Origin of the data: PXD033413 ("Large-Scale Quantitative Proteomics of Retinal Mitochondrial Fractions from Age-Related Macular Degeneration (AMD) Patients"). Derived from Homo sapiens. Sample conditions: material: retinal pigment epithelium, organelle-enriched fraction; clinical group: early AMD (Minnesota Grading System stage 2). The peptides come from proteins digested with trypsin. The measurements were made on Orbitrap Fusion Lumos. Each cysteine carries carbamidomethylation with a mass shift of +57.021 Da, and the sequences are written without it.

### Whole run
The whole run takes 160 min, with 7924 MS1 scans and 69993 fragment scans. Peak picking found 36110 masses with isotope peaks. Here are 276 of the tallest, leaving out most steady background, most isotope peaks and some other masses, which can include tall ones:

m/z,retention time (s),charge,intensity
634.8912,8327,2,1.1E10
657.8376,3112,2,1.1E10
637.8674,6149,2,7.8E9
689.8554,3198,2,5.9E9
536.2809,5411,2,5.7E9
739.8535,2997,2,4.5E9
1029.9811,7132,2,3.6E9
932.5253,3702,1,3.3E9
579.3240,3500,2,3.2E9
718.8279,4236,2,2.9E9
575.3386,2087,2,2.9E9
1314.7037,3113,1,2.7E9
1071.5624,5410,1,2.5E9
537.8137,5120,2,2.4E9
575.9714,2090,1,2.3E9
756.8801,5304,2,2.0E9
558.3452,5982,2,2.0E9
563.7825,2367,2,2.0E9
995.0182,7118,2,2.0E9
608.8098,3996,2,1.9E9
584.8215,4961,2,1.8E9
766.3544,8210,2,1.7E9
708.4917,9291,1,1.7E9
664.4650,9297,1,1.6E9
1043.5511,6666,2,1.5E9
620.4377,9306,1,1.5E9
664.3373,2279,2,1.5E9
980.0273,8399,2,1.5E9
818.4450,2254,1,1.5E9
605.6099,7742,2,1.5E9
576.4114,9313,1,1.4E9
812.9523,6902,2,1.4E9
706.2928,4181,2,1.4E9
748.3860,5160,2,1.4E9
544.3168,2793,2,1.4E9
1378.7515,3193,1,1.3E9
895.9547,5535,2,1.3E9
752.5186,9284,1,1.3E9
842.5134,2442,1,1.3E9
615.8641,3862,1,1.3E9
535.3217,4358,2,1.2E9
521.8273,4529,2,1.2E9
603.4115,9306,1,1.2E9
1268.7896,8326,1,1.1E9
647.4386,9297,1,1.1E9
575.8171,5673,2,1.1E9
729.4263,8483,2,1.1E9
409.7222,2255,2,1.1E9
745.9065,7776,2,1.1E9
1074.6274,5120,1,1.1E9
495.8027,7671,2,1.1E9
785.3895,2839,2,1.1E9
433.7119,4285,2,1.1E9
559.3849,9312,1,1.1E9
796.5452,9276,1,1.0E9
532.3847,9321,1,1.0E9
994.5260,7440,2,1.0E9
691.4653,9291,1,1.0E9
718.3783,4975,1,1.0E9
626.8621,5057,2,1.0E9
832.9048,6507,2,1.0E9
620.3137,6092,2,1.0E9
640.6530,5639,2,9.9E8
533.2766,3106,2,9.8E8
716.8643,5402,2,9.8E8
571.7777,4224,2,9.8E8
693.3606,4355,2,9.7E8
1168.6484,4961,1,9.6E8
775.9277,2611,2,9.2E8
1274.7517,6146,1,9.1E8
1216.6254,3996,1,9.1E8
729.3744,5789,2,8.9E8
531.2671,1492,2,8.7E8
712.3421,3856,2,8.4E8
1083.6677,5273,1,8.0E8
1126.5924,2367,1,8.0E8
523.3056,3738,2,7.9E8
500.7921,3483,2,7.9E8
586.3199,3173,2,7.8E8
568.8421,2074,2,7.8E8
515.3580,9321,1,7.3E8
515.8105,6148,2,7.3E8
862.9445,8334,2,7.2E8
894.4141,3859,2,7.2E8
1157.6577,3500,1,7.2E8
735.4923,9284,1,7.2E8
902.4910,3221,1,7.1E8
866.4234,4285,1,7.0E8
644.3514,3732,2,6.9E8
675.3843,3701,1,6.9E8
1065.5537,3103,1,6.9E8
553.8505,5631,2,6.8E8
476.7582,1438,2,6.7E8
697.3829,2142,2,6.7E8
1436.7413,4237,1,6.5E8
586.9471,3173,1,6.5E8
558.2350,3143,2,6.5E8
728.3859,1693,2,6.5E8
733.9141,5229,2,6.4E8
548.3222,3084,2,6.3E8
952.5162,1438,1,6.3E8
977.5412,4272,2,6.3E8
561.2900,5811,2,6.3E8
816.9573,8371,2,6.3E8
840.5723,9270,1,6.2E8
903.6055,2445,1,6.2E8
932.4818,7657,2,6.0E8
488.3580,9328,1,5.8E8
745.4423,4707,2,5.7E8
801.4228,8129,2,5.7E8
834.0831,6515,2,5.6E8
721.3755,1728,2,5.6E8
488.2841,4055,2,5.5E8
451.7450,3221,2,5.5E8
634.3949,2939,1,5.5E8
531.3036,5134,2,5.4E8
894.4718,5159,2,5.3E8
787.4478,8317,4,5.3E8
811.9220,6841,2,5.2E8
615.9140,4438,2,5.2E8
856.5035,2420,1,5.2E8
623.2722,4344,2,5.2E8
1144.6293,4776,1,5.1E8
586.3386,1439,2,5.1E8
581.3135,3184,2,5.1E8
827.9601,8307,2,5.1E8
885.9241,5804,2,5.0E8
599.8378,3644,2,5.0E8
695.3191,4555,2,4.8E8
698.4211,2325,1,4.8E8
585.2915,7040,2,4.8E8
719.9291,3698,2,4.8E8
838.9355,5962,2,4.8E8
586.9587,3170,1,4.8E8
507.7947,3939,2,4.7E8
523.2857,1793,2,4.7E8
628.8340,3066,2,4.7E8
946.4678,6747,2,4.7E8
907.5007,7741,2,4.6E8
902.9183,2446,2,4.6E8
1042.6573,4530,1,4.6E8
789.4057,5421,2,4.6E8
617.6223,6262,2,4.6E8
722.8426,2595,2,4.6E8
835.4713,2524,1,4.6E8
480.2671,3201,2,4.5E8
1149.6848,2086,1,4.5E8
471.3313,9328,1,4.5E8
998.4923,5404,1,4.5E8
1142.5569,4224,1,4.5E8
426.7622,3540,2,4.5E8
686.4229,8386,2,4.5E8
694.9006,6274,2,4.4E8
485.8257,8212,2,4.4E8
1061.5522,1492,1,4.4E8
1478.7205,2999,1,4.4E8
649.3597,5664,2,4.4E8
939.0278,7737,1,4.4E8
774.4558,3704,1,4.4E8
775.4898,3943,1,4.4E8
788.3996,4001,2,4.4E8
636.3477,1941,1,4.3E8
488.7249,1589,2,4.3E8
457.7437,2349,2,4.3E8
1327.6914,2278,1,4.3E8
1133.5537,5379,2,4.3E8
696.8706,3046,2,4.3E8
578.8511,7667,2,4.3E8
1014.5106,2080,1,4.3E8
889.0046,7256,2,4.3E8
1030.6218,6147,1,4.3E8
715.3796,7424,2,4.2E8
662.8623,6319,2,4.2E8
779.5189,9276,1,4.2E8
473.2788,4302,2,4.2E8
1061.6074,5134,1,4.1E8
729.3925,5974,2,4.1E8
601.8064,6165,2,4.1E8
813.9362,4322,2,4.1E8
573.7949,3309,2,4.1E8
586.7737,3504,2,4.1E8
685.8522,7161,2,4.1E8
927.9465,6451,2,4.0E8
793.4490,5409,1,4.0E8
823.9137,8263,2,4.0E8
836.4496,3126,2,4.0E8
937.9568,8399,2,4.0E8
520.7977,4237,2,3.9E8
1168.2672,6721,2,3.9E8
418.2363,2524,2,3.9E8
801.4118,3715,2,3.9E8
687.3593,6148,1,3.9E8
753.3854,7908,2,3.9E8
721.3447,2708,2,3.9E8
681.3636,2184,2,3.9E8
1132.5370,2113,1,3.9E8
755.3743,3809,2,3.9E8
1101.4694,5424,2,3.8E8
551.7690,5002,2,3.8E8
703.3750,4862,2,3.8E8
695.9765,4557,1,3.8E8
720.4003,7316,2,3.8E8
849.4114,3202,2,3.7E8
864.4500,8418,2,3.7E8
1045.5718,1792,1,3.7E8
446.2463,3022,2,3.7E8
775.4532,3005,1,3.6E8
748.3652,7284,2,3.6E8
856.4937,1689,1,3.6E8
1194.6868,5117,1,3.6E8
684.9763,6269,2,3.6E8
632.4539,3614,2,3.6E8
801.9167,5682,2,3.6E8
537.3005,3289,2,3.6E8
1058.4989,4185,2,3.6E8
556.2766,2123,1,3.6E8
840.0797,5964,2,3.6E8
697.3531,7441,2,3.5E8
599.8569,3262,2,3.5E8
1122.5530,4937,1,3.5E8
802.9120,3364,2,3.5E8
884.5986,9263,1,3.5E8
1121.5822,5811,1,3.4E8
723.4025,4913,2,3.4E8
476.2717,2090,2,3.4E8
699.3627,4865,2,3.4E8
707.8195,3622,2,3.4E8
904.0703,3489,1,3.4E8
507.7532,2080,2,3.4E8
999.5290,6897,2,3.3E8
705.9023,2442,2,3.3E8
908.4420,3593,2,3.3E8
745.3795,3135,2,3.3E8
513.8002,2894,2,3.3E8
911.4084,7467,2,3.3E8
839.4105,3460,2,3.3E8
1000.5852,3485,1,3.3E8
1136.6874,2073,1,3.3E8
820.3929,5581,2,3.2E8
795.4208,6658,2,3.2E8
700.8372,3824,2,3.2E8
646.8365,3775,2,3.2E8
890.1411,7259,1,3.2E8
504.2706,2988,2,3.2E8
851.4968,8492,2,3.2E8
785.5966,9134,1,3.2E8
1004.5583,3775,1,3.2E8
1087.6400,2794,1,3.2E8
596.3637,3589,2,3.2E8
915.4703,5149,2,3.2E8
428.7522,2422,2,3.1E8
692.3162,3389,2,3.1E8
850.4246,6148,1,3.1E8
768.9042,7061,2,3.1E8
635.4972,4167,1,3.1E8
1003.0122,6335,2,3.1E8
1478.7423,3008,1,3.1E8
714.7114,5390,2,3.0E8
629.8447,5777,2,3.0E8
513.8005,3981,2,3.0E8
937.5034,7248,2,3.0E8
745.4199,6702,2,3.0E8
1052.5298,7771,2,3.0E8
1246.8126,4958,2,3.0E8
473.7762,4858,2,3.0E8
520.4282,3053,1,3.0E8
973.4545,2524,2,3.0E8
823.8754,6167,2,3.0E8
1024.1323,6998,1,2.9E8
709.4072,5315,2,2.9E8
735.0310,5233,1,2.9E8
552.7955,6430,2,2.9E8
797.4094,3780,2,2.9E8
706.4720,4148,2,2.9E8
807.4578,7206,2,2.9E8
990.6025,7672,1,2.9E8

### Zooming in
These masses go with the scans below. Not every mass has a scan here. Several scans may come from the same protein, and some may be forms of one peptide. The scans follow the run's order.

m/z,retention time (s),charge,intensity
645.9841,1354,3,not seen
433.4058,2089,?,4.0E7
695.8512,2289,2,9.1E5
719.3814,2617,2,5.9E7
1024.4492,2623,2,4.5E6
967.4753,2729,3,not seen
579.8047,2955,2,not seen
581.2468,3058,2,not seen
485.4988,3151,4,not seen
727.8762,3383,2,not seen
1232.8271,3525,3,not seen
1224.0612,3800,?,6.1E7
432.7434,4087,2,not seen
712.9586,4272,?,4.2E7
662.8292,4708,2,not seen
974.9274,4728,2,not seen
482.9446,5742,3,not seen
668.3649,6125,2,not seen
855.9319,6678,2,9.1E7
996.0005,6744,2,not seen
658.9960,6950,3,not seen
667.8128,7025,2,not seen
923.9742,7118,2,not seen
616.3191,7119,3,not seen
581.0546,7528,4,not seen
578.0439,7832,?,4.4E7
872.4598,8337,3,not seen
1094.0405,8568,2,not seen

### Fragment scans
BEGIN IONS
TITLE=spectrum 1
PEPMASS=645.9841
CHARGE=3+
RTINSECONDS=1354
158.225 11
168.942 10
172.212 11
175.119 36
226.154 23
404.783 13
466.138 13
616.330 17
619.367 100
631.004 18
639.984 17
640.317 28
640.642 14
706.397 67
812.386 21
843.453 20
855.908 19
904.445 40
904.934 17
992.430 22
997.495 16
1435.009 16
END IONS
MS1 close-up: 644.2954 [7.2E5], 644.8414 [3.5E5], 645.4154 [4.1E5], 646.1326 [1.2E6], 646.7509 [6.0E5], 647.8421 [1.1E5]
Best match: KPSPQDSHDTHSPPHLR, probability 99%
Protein: Kell blood group glycoprotein (KEL, P23276)
Ion assignments: y1 at 175.119 | b2 at 226.154 | y5 at 619.367 | parent-H2O^3 at 639.984 | parent-NH3^3 at 640.317 | y6 at 706.397 | y14^2 at 812.386 | y7 at 843.453 | y15^2 at 855.908 | y16^2 at 904.445 | b9 at 992.430

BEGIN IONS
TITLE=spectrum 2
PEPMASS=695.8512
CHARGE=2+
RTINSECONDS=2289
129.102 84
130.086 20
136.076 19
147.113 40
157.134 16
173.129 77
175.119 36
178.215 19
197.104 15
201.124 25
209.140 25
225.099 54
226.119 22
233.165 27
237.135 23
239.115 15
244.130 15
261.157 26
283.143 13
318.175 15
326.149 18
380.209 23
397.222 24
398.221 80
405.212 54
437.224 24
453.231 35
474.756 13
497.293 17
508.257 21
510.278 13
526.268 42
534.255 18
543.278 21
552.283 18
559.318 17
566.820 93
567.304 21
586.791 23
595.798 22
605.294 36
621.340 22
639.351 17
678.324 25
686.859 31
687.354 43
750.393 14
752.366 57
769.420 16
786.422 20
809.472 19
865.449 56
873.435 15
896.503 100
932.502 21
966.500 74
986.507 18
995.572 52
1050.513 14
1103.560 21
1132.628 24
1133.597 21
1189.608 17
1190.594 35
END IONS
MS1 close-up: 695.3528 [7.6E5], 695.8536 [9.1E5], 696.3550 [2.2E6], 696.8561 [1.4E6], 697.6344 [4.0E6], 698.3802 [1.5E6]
Best match: SLSHTLFAESGNK, probability 99%
Protein: Acylglycerol kinase, mitochondrial (AGK, Q53H12)
Ion assignments: y1-H2O at 129.102 | y1-NH3 at 130.086 | y1 at 147.113 | a2 at 173.129 | int SH-CO at 197.104 | b2 at 201.124 | int SH at 225.099 | int HT at 239.115 | y2-NH3 at 244.130 | y2 at 261.157 | y3 at 318.175 | int SHT at 326.149 | y4 at 405.212 | b5-H2O at 508.257 | b5 at 526.268 | y5 at 534.255 | y10-H2O^2 at 543.278 | y10^2 at 552.283 | y11-H2O^2 at 586.791 | y11^2 at 595.798 | y6 at 605.294 | b6-H2O at 621.340 | b6 at 639.351 | parent-H2O^2 at 686.859 | parent-NH3^2 at 687.354 | y7 at 752.366 | b7 at 786.422 | y8 at 865.449 | y9 at 966.500 | b9 at 986.507 | y10 at 1103.560 | y11 at 1190.594

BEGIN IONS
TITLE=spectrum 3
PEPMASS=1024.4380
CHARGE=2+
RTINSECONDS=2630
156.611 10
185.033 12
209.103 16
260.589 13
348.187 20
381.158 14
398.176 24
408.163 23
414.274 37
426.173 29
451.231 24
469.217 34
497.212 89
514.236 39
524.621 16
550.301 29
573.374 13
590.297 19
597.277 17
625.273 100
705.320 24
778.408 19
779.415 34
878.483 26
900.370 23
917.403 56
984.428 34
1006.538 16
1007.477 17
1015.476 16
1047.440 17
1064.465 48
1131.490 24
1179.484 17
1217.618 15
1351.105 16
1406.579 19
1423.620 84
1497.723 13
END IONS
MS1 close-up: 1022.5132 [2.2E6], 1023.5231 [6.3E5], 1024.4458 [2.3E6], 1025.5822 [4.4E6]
Best match: SNSHAQPFDFPDDNQNSK, probability 99%
Protein: Gap junction alpha-1 protein (GJA1, P17302)
Ion assignments: int HA at 209.103 | y3 at 348.187 | b4-H2O at 408.163 | b4 at 426.173 | a5 at 469.217 | b5 at 497.212 | y5 at 590.297 | a6 at 597.277 | b6 at 625.273 | y6 at 705.320 | y8-NH3 at 900.370 | y8 at 917.403 | b9 at 984.428 | y9-NH3 at 1047.440 | y9 at 1064.465 | b10 at 1131.490 | y10 at 1179.484 | y12-NH3 at 1406.579 | y12 at 1423.620

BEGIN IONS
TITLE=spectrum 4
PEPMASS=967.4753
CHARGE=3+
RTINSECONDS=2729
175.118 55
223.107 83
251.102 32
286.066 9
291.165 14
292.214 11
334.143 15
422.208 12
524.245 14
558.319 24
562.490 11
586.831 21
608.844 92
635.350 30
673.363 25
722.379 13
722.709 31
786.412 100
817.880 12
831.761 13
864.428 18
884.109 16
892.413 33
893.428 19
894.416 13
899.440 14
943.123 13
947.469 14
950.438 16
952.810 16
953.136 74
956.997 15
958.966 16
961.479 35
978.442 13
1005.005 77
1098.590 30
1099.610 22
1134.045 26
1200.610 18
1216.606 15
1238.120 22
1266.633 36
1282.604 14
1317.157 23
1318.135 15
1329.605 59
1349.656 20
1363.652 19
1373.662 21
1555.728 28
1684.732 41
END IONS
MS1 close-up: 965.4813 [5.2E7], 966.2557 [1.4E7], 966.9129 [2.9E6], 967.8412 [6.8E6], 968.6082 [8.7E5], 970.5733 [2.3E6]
Best match: SYTGPTERPPNEPEETPVQRPSLYR, probability 90%
Protein: Acylglycerol kinase, mitochondrial (AGK, Q53H12)
Ion assignments: y1 at 175.118 | a2 at 223.107 | b2 at 251.102 | b3-H2O at 334.143 | y9^2 at 558.319 | y10^2 at 608.844 | y5 at 635.350 | y11^2 at 673.363 | y13^2 at 786.412 | y23^3 at 884.109 | b8 at 892.413 | y15-NH3^2 at 899.440 | y16-H2O^2 at 947.469 | parent-H2O^3 at 961.479 | y17^2 at 1005.005 | y21-NH3^2 at 1238.120 | y22-NH3^2 at 1266.633 | y23-NH3^2 at 1317.157 | b12 at 1329.605 | b24^2 at 1363.652 | b15 at 1684.732

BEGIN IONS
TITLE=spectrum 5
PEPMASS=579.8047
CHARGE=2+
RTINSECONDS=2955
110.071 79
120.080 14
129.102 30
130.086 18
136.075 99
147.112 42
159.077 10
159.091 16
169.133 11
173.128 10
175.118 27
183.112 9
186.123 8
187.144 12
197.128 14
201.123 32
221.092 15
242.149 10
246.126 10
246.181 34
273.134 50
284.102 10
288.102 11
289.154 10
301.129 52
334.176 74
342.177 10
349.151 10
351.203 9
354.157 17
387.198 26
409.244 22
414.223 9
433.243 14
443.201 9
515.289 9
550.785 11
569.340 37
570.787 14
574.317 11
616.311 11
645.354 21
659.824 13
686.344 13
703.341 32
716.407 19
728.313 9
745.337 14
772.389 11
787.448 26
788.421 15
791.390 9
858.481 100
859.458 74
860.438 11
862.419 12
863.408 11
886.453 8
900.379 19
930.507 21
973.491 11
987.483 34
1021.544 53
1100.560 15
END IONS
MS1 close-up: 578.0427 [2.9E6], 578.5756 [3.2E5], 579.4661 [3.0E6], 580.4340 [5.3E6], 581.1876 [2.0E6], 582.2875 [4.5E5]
Best match: HYAAFPLPSR, probability 99%
Protein: Kell blood group glycoprotein (KEL, P23276)
Ion assignments: immonium H at 110.071 | immonium F at 120.080 | immonium Y at 136.075 | y1 at 175.118 | a2 at 273.134 | b2 at 301.129 | y3-NH3 at 342.177 | b3-H2O at 354.157 | b4 at 443.201 | y5 at 569.340 | y6 at 716.407 | y7 at 787.448 | y8 at 858.481 | y9 at 1021.544
Likely co-fragmented peptide: YGISSMIQSQEKPDR/3 at m/z 580.28, with b2 at 221.092 | b3 at 334.176 | y3 at 387.198 | y4 at 515.289 | y6 at 772.389 | y8 at 987.483 | y9 at 1100.560

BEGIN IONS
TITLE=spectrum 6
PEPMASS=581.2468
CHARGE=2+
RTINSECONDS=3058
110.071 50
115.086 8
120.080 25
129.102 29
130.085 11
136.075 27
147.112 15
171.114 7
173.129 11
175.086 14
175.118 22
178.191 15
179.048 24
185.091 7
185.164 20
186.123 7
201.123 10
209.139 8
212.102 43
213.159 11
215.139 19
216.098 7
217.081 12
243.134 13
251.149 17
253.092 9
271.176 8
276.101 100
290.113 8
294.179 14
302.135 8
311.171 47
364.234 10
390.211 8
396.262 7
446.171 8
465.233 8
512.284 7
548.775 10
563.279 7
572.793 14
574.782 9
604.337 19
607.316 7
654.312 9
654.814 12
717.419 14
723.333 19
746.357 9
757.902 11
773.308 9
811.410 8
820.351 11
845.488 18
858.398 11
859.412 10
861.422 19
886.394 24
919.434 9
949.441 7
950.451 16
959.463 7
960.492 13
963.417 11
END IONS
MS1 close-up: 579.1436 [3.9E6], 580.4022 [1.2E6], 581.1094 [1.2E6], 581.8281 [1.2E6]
Best match: LHLDEDYPC, probability 98%
Protein: Protein NipSnap homolog 1 (NIPSNAP1, Q9BPW8)
Ion assignments: immonium H at 110.071 | immonium Y at 136.075 | y1 at 179.048 | b2 at 251.149 | y2 at 276.101 | b3 at 364.234 | b6 at 723.333 | a7 at 858.398 | b7 at 886.394

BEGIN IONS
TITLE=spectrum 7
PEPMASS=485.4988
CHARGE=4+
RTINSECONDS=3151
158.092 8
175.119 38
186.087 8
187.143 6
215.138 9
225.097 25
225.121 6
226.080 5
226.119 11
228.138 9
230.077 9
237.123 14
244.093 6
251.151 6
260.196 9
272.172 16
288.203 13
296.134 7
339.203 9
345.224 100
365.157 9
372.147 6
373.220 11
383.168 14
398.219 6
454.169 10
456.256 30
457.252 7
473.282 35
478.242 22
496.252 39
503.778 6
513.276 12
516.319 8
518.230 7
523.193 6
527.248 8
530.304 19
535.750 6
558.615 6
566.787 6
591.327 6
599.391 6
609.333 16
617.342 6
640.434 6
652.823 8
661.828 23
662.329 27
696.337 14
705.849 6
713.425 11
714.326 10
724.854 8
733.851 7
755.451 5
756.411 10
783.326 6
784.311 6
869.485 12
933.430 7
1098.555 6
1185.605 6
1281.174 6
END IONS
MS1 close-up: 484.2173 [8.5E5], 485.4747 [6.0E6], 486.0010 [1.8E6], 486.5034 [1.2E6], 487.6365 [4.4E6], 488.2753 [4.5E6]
Best match: HSASLIFLHGSGDSGQGLR, probability 99%
Protein: Lysophospholipase-like protein 1 (LYPLAL1, Q5VWZ2)
Ion assignments: y1-NH3 at 158.092 | y1 at 175.119 | int GQ at 186.087 | b2 at 225.097 | int LH at 251.151 | y2 at 288.203 | b3 at 296.134 | y3 at 345.224 | b4-H2O at 365.157 | b4 at 383.168 | int FLH at 398.219 | y4-NH3 at 456.256 | y4 at 473.282 | b5-H2O at 478.242 | b5 at 496.252 | b9^2 at 503.778 | y5-NH3 at 513.276 | y11-NH3^2 at 527.248 | y5 at 530.304 | y11^2 at 535.750 | b6-H2O at 591.327 | b6 at 609.333 | y6 at 617.342 | b13-H2O^2 at 652.823 | b13^2 at 661.828 | b13^2 13C at 662.329 | b14-H2O^2 at 696.337 | b15-H2O^2 at 724.854 | b15^2 at 733.851 | b7 at 756.411 | b8 at 869.485 | y10 at 933.430

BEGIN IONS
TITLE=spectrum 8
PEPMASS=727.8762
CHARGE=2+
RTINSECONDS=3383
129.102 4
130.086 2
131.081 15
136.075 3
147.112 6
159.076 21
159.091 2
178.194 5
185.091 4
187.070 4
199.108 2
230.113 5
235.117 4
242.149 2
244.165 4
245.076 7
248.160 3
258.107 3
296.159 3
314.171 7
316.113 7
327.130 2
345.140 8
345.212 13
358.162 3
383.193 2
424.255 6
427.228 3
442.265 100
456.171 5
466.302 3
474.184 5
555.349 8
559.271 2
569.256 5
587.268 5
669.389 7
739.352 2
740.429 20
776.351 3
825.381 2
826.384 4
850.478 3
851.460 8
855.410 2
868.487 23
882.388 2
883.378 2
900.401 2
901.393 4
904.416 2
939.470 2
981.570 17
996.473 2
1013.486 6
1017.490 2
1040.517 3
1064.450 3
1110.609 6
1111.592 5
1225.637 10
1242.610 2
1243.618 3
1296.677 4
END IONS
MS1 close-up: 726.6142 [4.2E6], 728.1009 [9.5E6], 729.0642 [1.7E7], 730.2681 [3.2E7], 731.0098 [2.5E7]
Best match: SAADELQANLPPTK, probability 99%
Protein: Peroxisomal trans-2-enoyl-CoA reductase (PECR, Q9BY49)
Ion assignments: y1-H2O at 129.102 | y1-NH3 at 130.086 | a2 at 131.081 | y1 at 147.112 | b2 at 159.076 | int AD at 187.070 | int PT at 199.108 | b3 at 230.113 | int LQ at 242.149 | int DE at 245.076 | y2 at 248.160 | int AAD at 258.107 | int PPT at 296.159 | int ADE at 316.113 | b4-H2O at 327.130 | b4 at 345.140 | y3 at 345.212 | int DEL at 358.162 | y4-H2O at 424.255 | int LQAN at 427.228 | y4 at 442.265 | b5-H2O at 456.171 | b5 at 474.184 | y5 at 555.349 | a6 at 559.271 | b6-H2O at 569.256 | b6 at 587.268 | y6 at 669.389 | y7 at 740.429 | y8-H2O at 850.478 | y8-NH3 at 851.460 | y8 at 868.487 | b9-H2O at 882.388 | b9-NH3 at 883.378 | b9 at 900.401 | y9 at 981.570 | b10 at 1013.486 | y10 at 1110.609 | y11 at 1225.637 | y12 at 1296.677

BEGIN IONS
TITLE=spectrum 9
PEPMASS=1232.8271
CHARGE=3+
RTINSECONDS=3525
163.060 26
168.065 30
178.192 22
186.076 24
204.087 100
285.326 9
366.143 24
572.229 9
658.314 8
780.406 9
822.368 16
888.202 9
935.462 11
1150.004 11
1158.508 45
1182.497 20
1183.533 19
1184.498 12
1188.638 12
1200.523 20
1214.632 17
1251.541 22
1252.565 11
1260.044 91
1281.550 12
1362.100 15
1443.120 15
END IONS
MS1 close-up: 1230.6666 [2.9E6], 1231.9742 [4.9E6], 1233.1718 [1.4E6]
Best match: unassigned

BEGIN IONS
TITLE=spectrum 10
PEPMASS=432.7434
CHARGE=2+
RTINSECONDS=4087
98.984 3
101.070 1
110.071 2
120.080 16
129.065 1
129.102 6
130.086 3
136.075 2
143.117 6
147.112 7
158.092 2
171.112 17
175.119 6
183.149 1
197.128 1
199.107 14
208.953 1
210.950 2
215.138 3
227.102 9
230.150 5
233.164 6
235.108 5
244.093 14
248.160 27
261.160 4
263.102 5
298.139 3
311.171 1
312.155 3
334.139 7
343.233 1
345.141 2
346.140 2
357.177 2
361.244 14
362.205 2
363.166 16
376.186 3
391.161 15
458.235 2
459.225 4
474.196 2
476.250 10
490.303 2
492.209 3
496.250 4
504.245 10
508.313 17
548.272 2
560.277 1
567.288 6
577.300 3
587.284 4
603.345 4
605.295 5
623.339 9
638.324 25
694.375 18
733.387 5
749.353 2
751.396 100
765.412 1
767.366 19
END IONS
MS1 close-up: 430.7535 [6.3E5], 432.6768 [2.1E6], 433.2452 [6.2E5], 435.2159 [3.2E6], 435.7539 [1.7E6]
Best match: IGADFLTK, probability 99%
Protein: Ras-related protein Rab-7a (RAB7A, P51149)
Ion assignments: int GA-CO at 101.070 | immonium F at 120.080 | int GA at 129.065 | y1-H2O at 129.102 | y1-NH3 at 130.086 | a2 at 143.117 | y1 at 147.112 | b2 at 171.112 | int LT-H2O at 197.128 | int LT at 215.138 | y2-H2O at 230.150 | int FL-CO at 233.164 | int DF-CO at 235.108 | int GAD at 244.093 | y2 at 248.160 | int FL at 261.160 | int DF at 263.102 | int ADF at 334.139 | y3-H2O at 343.233 | b4 at 357.177 | y3 at 361.244 | int FLT at 362.205 | int DFL at 376.186 | int GADF at 391.161 | a5 at 476.250 | y4-H2O at 490.303 | b5 at 504.245 | y4 at 508.313 | y5 at 623.339 | y6 at 694.375 | y7-H2O at 733.387 | y7 at 751.396

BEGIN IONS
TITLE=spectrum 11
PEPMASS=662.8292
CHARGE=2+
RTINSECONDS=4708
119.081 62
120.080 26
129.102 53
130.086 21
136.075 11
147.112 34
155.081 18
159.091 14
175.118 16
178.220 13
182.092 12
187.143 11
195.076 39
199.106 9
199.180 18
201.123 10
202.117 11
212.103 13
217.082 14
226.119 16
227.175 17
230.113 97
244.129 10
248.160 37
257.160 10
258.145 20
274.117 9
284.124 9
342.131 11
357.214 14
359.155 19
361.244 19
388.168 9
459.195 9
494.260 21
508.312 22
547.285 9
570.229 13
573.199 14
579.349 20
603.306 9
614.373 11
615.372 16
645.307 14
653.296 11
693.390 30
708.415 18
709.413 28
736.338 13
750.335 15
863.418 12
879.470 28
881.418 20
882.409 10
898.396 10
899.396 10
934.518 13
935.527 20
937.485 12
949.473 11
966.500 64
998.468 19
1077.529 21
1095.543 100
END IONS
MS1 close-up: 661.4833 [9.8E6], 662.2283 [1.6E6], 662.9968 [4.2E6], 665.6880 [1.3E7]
Best match: TQESWNAFLTK, probability 99%
Protein: Trafficking protein particle complex subunit 10 (TRAPPC10, P48553)
Ion assignments: immonium F at 120.080 | y1-H2O at 129.102 | y1-NH3 at 130.086 | y1 at 147.112 | immonium W at 159.091 | a2 at 202.117 | b2-H2O at 212.103 | int ES at 217.082 | b2 at 230.113 | y2 at 248.160 | int SW at 274.117 | b3-NH3 at 342.131 | b3 at 359.155 | y3 at 361.244 | int SWNA at 459.195 | y4 at 508.312 | y5 at 579.349 | y6 at 693.390 | y7 at 879.470 | y8-NH3 at 949.473 | y8 at 966.500 | y9-H2O at 1077.529 | y9 at 1095.543

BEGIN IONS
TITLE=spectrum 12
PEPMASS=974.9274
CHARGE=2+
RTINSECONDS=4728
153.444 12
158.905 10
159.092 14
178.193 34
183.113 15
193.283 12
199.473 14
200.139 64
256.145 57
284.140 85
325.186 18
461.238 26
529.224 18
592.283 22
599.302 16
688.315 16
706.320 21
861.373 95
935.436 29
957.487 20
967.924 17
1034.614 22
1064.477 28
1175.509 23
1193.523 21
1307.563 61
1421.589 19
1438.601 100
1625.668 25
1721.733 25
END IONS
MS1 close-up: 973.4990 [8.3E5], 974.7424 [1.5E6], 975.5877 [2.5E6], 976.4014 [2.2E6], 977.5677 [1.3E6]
Best match: NLPWMNEETQNMAQDK, probability 99%
Protein: Kell blood group glycoprotein (KEL, P23276)
Ion assignments: immonium W at 159.092 | a2 at 200.139 | int PW-CO at 256.145 | int PW at 284.140 | b3 at 325.186 | y4 at 461.238 | int PWMN at 529.224 | y5 at 592.283 | y6-H2O at 688.315 | y6 at 706.320 | y14^2 at 861.373 | y8 at 935.436 | y9 at 1064.477 | y10-H2O at 1175.509 | y10 at 1193.523 | y11 at 1307.563 | y12-NH3 at 1421.589 | y12 at 1438.601 | y14 at 1721.733

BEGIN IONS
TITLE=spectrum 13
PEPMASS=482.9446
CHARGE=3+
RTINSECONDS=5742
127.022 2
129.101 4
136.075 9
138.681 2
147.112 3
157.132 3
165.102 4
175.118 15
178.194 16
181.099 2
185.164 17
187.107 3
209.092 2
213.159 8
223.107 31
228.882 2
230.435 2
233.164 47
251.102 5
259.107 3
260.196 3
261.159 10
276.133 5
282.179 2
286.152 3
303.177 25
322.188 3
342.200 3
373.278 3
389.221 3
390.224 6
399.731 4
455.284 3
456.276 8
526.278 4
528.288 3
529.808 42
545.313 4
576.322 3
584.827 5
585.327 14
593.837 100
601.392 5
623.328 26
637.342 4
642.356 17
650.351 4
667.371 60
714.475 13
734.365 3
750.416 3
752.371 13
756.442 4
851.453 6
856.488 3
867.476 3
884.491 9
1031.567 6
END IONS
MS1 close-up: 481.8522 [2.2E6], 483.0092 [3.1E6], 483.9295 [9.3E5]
Best match: LFQFLRPLEQR, probability 99%
Protein: Kell blood group glycoprotein (KEL, P23276)
Ion assignments: y1 at 175.118 | a2 at 233.164 | b2 at 261.159 | int FQ at 276.133 | y2-NH3 at 286.152 | y2 at 303.177 | b3 at 389.221 | y6^2 at 399.731 | y7^2 at 456.276 | y8^2 at 529.808 | y9-H2O^2 at 584.827 | y9-NH3^2 at 585.327 | y9^2 at 593.837 | y5 at 642.356 | y10^2 at 667.371

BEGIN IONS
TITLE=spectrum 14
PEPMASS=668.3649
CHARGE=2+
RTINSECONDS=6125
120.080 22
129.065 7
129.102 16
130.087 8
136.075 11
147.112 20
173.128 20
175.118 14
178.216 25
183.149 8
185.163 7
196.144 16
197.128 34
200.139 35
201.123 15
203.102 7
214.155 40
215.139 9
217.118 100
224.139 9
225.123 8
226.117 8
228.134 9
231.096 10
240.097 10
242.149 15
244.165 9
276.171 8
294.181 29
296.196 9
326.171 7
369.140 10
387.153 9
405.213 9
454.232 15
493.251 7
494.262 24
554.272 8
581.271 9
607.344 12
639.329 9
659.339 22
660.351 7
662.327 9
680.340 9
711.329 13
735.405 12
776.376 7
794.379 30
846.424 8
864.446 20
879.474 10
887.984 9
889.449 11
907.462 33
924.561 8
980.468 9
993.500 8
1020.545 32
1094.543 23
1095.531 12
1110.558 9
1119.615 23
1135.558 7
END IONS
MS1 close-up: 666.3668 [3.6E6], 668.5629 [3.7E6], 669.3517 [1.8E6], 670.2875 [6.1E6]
Best match: EHGGSIVNIIVPT, probability 99%
Protein: Peroxisomal trans-2-enoyl-CoA reductase (PECR, Q9BY49)
Ion assignments: y2 at 217.118 | b9^2 at 454.232 | b6 at 581.271 | b7-H2O at 662.327 | b7 at 680.340 | b8 at 794.379 | b9-H2O at 889.449 | b9 at 907.462 | b10 at 1020.545 | b11 at 1119.615

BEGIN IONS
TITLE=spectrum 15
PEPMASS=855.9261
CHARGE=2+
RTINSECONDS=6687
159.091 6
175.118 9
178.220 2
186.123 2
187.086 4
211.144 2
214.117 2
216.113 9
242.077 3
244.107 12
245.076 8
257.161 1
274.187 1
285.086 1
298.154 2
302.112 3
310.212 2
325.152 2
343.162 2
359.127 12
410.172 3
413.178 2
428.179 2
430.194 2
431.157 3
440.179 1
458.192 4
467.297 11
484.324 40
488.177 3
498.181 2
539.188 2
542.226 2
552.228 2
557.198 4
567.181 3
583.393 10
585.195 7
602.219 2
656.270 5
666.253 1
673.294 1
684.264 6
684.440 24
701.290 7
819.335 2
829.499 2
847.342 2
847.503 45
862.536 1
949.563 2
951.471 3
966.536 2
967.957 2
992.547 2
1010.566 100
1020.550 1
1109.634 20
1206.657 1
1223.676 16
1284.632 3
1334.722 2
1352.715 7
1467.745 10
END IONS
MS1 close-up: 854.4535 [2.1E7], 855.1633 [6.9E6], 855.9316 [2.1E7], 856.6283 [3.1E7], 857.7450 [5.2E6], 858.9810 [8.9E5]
Best match: GWDENVYYTVPLVR, probability 99%
Protein: Protein NipSnap homolog 1 (NIPSNAP1, Q9BPW8)
Ion assignments: immonium W at 159.091 | y1 at 175.118 | int NV-CO at 186.123 | int PL at 211.144 | int NV at 214.117 | a2 at 216.113 | b2 at 244.107 | int DE at 245.076 | y2-NH3 at 257.161 | y2 at 274.187 | int WD at 302.112 | int VPL at 310.212 | int ENV-H2O at 325.152 | int ENV at 343.162 | int YYT-H2O at 410.172 | int YYT at 428.179 | int WDE at 431.157 | y4-NH3 at 467.297 | y4 at 484.324 | b4 at 488.177 | y5 at 583.393 | b5-NH3 at 585.195 | b5 at 602.219 | a6 at 673.294 | b6-NH3 at 684.264 | y6 at 684.440 | b6 at 701.290 | y7-H2O at 829.499 | y7 at 847.503 | y8-H2O at 992.547 | y8 at 1010.566 | y9 at 1109.634 | y10-NH3 at 1206.657 | y10 at 1223.676 | y11 at 1352.715 | y12 at 1467.745

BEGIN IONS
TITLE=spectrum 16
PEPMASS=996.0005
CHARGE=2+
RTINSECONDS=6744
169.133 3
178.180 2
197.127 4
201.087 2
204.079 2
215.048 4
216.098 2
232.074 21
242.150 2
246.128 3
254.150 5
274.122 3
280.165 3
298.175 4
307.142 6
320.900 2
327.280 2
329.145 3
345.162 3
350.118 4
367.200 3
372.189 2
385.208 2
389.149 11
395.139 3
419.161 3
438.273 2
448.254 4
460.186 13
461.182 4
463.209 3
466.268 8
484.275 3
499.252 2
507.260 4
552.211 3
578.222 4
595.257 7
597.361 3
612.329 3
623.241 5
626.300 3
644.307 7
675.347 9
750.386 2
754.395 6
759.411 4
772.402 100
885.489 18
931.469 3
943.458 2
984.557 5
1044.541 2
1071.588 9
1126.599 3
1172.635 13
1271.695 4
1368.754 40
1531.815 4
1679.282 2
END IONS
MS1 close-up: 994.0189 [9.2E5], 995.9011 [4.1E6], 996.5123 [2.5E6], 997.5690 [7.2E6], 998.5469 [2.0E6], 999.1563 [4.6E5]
Best match: ACLDYPVTSVLPPASLCK, probability 99%
Protein: Pituitary tumor-transforming gene 1 protein-interacting protein (PTTG1IP, P53801)
Ion assignments: int PV-CO at 169.133 | int PV at 197.127 | a2 at 204.079 | b2 at 232.074 | int CL-CO at 246.128 | int CL at 274.122 | int PVT-H2O at 280.165 | int PVT at 298.175 | y2 at 307.142 | b3 at 345.162 | int PVTS at 385.208 | int CLD at 389.149 | b4 at 460.186 | int PPASL at 466.268 | y9-NH3^2 at 484.275 | y4 at 507.260 | int CLDY at 552.211 | a5 at 595.257 | int PVTSVL at 597.361 | b5 at 623.241 | int PPASLC at 626.300 | y6 at 675.347 | y7-H2O at 754.395 | y7 at 772.402 | y8 at 885.489 | y9 at 984.557 | y10 at 1071.588 | y11 at 1172.635 | y12 at 1271.695 | y13 at 1368.754 | y14 at 1531.815

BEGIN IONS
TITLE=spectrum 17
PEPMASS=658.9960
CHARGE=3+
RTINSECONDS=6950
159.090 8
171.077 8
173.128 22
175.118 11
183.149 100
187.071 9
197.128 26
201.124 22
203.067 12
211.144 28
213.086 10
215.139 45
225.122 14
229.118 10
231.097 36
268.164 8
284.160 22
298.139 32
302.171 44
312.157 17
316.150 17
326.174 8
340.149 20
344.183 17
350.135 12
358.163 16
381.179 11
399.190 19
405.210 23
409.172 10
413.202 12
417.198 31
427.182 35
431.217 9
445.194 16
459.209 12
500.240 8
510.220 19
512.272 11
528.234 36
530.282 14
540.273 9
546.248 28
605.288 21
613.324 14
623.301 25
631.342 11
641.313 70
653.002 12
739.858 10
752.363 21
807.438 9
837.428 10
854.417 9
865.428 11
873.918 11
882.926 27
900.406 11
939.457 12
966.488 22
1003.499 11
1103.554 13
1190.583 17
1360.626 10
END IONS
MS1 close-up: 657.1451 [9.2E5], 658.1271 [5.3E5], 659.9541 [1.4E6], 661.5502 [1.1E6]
Relative to scan 2, this peptide measures about 584.28 Da heavier. The peaks in common include scan 2's y4, y6, y7, y9, y10 and y11.
Best match: PLGETSSLSHTLFAESGNK, probability 99%
Protein: Acylglycerol kinase, mitochondrial (AGK, Q53H12)
Ion assignments: a2 at 183.149 | b2 at 211.144 | b3 at 268.164 | y4 at 405.210 | y6 at 605.288 | parent-H2O^3 at 653.002 | y7 at 752.363 | y16^2 at 854.417 | y8 at 865.428 | y17-H2O^2 at 873.918 | y17^2 at 882.926 | y18^2 at 939.457 | y9 at 966.488 | y10 at 1103.554 | y11 at 1190.583

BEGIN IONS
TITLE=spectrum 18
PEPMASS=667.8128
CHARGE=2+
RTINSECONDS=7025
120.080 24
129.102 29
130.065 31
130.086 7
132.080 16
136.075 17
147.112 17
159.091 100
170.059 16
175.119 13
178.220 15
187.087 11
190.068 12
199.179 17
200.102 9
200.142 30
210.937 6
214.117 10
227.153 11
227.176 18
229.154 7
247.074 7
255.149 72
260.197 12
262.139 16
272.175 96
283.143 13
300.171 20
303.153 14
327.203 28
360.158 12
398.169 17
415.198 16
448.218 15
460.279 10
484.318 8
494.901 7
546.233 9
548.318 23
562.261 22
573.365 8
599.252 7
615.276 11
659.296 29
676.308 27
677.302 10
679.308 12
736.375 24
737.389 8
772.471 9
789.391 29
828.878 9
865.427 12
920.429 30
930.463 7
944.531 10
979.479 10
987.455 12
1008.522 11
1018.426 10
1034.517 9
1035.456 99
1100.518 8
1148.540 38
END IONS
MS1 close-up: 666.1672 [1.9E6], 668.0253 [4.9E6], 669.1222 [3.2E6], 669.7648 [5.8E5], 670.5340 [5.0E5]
Best match: WLDMLNNWDK, probability 99%
Protein: TBC1 domain family member 10A (TBC1D10A, Q9BXI6)
Ion assignments: y1-H2O at 129.102 | y1-NH3 at 130.086 | y1 at 147.112 | immonium W at 159.091 | int DM at 247.074 | y2 at 262.139 | a2 at 272.175 | b2 at 300.171 | int LDM at 360.158 | b3 at 415.198 | y3 at 448.218 | b4 at 546.233 | y4 at 562.261 | parent-NH3^2 at 659.296 | y5 at 676.308 | y6 at 789.391 | y7 at 920.429 | y8-NH3 at 1018.426 | y8 at 1035.456 | y9 at 1148.540

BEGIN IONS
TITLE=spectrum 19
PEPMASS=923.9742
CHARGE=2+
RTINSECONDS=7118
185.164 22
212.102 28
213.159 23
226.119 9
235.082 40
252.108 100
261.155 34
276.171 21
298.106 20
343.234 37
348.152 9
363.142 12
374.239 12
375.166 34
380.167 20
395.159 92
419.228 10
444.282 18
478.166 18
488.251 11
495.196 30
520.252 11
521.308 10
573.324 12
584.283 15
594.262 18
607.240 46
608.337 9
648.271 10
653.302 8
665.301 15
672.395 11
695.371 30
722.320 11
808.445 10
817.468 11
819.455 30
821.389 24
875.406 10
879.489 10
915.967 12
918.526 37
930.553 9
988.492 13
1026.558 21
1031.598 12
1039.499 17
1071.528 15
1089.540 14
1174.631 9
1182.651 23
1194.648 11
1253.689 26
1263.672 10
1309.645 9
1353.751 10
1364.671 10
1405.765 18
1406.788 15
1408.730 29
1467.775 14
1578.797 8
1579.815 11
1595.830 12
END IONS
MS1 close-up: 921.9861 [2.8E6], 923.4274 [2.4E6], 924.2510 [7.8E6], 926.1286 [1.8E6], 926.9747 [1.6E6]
Best match: NHQDVAGVFALSSFLNK, probability 99%
Protein: Lysophospholipase-like protein 1 (LYPLAL1, Q5VWZ2)
Ion assignments: b2-NH3 at 235.082 | b2 at 252.108 | y2 at 261.155 | b3-NH3 at 363.142 | y3 at 374.239 | b3 at 380.167 | int FALS at 419.228 | b4-NH3 at 478.166 | b4 at 495.196 | b10^2 at 520.252 | y4 at 521.308 | b5 at 594.262 | y5 at 608.337 | b6-NH3 at 648.271 | b6 at 665.301 | y6 at 695.371 | b7 at 722.320 | b8 at 821.389 | y8 at 879.489 | y9 at 1026.558 | b10 at 1039.499 | y11 at 1182.651 | y12 at 1253.689 | y14 at 1467.775 | y15 at 1595.830
Likely co-fragmented peptide: FKPSYVHSFGLTPNYIVFVETPVK/3 at m/z 923.83, with b2 at 276.171 | y3 at 343.234 | y4 at 444.282 | y5 at 573.324 | y6 at 672.395 | y7 at 819.455 | y8 at 918.526 | y12 at 1405.765

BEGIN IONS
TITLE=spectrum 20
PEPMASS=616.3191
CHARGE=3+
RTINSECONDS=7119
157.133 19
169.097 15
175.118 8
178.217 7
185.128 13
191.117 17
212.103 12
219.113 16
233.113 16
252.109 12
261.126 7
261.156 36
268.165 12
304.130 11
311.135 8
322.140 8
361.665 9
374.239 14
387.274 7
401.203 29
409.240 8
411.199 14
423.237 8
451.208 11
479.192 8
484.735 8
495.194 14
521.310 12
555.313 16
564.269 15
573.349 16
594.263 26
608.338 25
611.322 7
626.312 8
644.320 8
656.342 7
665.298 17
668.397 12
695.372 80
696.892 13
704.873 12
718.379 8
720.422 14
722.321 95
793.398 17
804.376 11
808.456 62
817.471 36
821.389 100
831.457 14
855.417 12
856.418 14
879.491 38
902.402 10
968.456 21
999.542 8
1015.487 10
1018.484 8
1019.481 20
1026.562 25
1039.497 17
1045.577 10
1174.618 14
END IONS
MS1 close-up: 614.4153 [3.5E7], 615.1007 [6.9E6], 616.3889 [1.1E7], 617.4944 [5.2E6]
The same neutral mass as scan 19, at another charge and at about the same time. The peaks in common include that scan's b10, y2, y3, y4, y5, y6, y8 and y9.
Best match: NHQDVAGVFALSSFLNK, probability 99%
Protein: Lysophospholipase-like protein 1 (LYPLAL1, Q5VWZ2)
Ion assignments: int AL-CO at 157.133 | int AL at 185.128 | int FA-CO at 191.117 | int FA at 219.113 | b2 at 252.109 | y2 at 261.156 | int SSF-H2O at 304.130 | int SSF at 322.140 | b7^2 at 361.665 | y3 at 374.239 | b8^2 at 411.199 | b9^2 at 484.735 | b4 at 495.194 | y4 at 521.310 | b5 at 594.263 | y5 at 608.338 | b6 at 665.298 | y6 at 695.372 | b7 at 722.321 | a8 at 793.398 | y7 at 808.456 | b8 at 821.389 | y8 at 879.491 | b9 at 968.456 | y9 at 1026.562 | b10 at 1039.497

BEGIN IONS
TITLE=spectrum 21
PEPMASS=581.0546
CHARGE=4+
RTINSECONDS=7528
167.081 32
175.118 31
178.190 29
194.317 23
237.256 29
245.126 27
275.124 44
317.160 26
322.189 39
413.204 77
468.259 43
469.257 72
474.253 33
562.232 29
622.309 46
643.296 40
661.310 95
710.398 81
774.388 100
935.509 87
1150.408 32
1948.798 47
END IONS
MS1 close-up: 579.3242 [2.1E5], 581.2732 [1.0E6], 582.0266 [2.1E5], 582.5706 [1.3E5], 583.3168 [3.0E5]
Best match: HHGETVLPSLDLSPQQIFFR, probability 90%
Protein: Kell blood group glycoprotein (KEL, P23276)
Ion assignments: y1 at 175.118 | b2 at 275.124 | y2 at 322.189 | int PSLD at 413.204 | y7^2 at 468.259 | y3 at 469.257 | b5 at 562.232 | b6-H2O at 643.296 | b6 at 661.310 | y5 at 710.398 | b7 at 774.388 | y7 at 935.509

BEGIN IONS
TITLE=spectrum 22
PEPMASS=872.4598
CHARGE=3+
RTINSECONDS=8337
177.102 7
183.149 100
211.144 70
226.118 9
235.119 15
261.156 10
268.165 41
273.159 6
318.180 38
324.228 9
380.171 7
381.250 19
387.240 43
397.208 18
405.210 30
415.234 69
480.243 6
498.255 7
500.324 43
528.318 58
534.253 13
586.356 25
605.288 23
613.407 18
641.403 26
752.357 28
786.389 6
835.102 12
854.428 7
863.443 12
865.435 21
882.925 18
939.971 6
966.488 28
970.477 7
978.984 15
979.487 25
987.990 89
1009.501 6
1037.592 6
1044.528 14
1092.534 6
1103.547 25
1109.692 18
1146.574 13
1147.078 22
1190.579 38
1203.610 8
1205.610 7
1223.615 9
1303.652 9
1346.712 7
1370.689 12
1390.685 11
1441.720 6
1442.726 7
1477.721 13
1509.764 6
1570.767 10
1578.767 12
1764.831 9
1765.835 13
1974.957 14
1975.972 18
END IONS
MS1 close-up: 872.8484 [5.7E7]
Against scan 17, the neutral mass is about 640.39 Da heavier. Shared peaks include scan 17's y4, y6, y7, y8, y9, y10, y11 and y17^2.
Best match: IPIGFIPLGETSSLSHTLFAESGNK, probability 99%
Protein: Acylglycerol kinase, mitochondrial (AGK, Q53H12)
Ion assignments: a2 at 183.149 | b2 at 211.144 | y2 at 261.156 | int PIG at 268.165 | y3 at 318.180 | b3 at 324.228 | b4 at 381.250 | int PLGE at 397.208 | y4 at 405.210 | int PIGF at 415.234 | int PLGET at 498.255 | a5 at 500.324 | b5 at 528.318 | y5 at 534.253 | y6 at 605.288 | a6 at 613.407 | b6 at 641.403 | y7 at 752.357 | y8 at 865.435 | y17^2 at 882.925 | y9 at 966.488 | y19-H2O^2 at 978.984 | y19-NH3^2 at 979.487 | y19^2 at 987.990 | b10 at 1037.592 | y20^2 at 1044.528 | y10 at 1103.547 | y22^2 at 1146.574 | y22^2 13C at 1147.078 | y11 at 1190.579 | y12 at 1303.652 | y13 at 1390.685 | y14 at 1477.721 | y15 at 1578.767 | y17 at 1764.831 | y17 13C at 1765.835 | y19 at 1974.957 | y19 13C at 1975.972

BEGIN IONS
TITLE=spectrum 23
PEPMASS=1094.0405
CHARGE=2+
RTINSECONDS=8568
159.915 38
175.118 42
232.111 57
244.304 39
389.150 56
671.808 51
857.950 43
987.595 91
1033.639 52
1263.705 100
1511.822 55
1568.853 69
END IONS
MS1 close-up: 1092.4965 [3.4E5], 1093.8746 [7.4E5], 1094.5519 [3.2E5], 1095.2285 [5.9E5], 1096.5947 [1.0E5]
Best match: CVEETGTFFEPTLAALFVR, probability 90%
Protein: Kell blood group glycoprotein (KEL, P23276)
Ion assignments: y1 at 175.118 | a2 at 232.111 | b3 at 389.150 | y9 at 987.595 | y11 at 1263.705 | y13 at 1511.822 | y14 at 1568.853

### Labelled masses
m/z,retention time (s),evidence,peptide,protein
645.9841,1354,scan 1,KPSPQDSHDTHSPPHLR,KEL
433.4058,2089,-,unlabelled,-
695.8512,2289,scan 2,SLSHTLFAESGNK,AGK
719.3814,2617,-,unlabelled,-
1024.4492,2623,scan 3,SNSHAQPFDFPDDNQNSK,GJA1
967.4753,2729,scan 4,SYTGPTERPPNEPEETPVQRPSLYR,AGK
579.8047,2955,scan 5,HYAAFPLPSR,KEL
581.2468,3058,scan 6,LHLDEDYPC,NIPSNAP1
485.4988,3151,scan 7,HSASLIFLHGSGDSGQGLR,LYPLAL1
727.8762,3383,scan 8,SAADELQANLPPTK,PECR
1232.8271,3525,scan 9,unlabelled,-
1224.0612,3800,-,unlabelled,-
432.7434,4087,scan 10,IGADFLTK,RAB7A
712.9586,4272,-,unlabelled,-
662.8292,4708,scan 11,TQESWNAFLTK,TRAPPC10
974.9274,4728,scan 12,NLPWMNEETQNMAQDK,KEL
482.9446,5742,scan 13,LFQFLRPLEQR,KEL
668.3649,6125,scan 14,EHGGSIVNIIVPT,PECR
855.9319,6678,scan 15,GWDENVYYTVPLVR,NIPSNAP1
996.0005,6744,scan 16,ACLDYPVTSVLPPASLCK,PTTG1IP
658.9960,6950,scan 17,PLGETSSLSHTLFAESGNK,AGK
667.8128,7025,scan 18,WLDMLNNWDK,TBC1D10A
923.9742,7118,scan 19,NHQDVAGVFALSSFLNK,LYPLAL1
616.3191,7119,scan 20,NHQDVAGVFALSSFLNK,LYPLAL1
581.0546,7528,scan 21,HHGETVLPSLDLSPQQIFFR,KEL
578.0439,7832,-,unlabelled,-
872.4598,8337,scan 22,IPIGFIPLGETSSLSHTLFAESGNK,AGK
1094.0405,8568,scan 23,CVEETGTFFEPTLAALFVR,KEL

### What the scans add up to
- Scans 1, 5, 12, 13, 21 and 23: 6 peptides of Kell blood group glycoprotein (KEL, P23276). These scans cover residues 282-292, 410-428, 456-471, 614-623, 656-675 and 684-700 of its 732 residues.
- Scans 2, 4, 17 and 22: 4 peptides of Acylglycerol kinase, mitochondrial (AGK, Q53H12). These scans cover residues 147-171 and 253-277 of its 422 residues.
- Scans 6 and 15: 2 peptides of Protein NipSnap homolog 1 (NIPSNAP1, Q9BPW8). These scans cover residues 98-106 and 255-268 of its 284 residues.
- Scans 7, 19 and 20: 2 peptides of Lysophospholipase-like protein 1 (LYPLAL1, Q5VWZ2). These scans cover residues 20-38 and 137-153 of its 237 residues.
- Scans 8 and 14: 2 peptides of Peroxisomal trans-2-enoyl-CoA reductase (PECR, Q9BY49). These scans cover residues 57-70 and 149-161 of its 303 residues.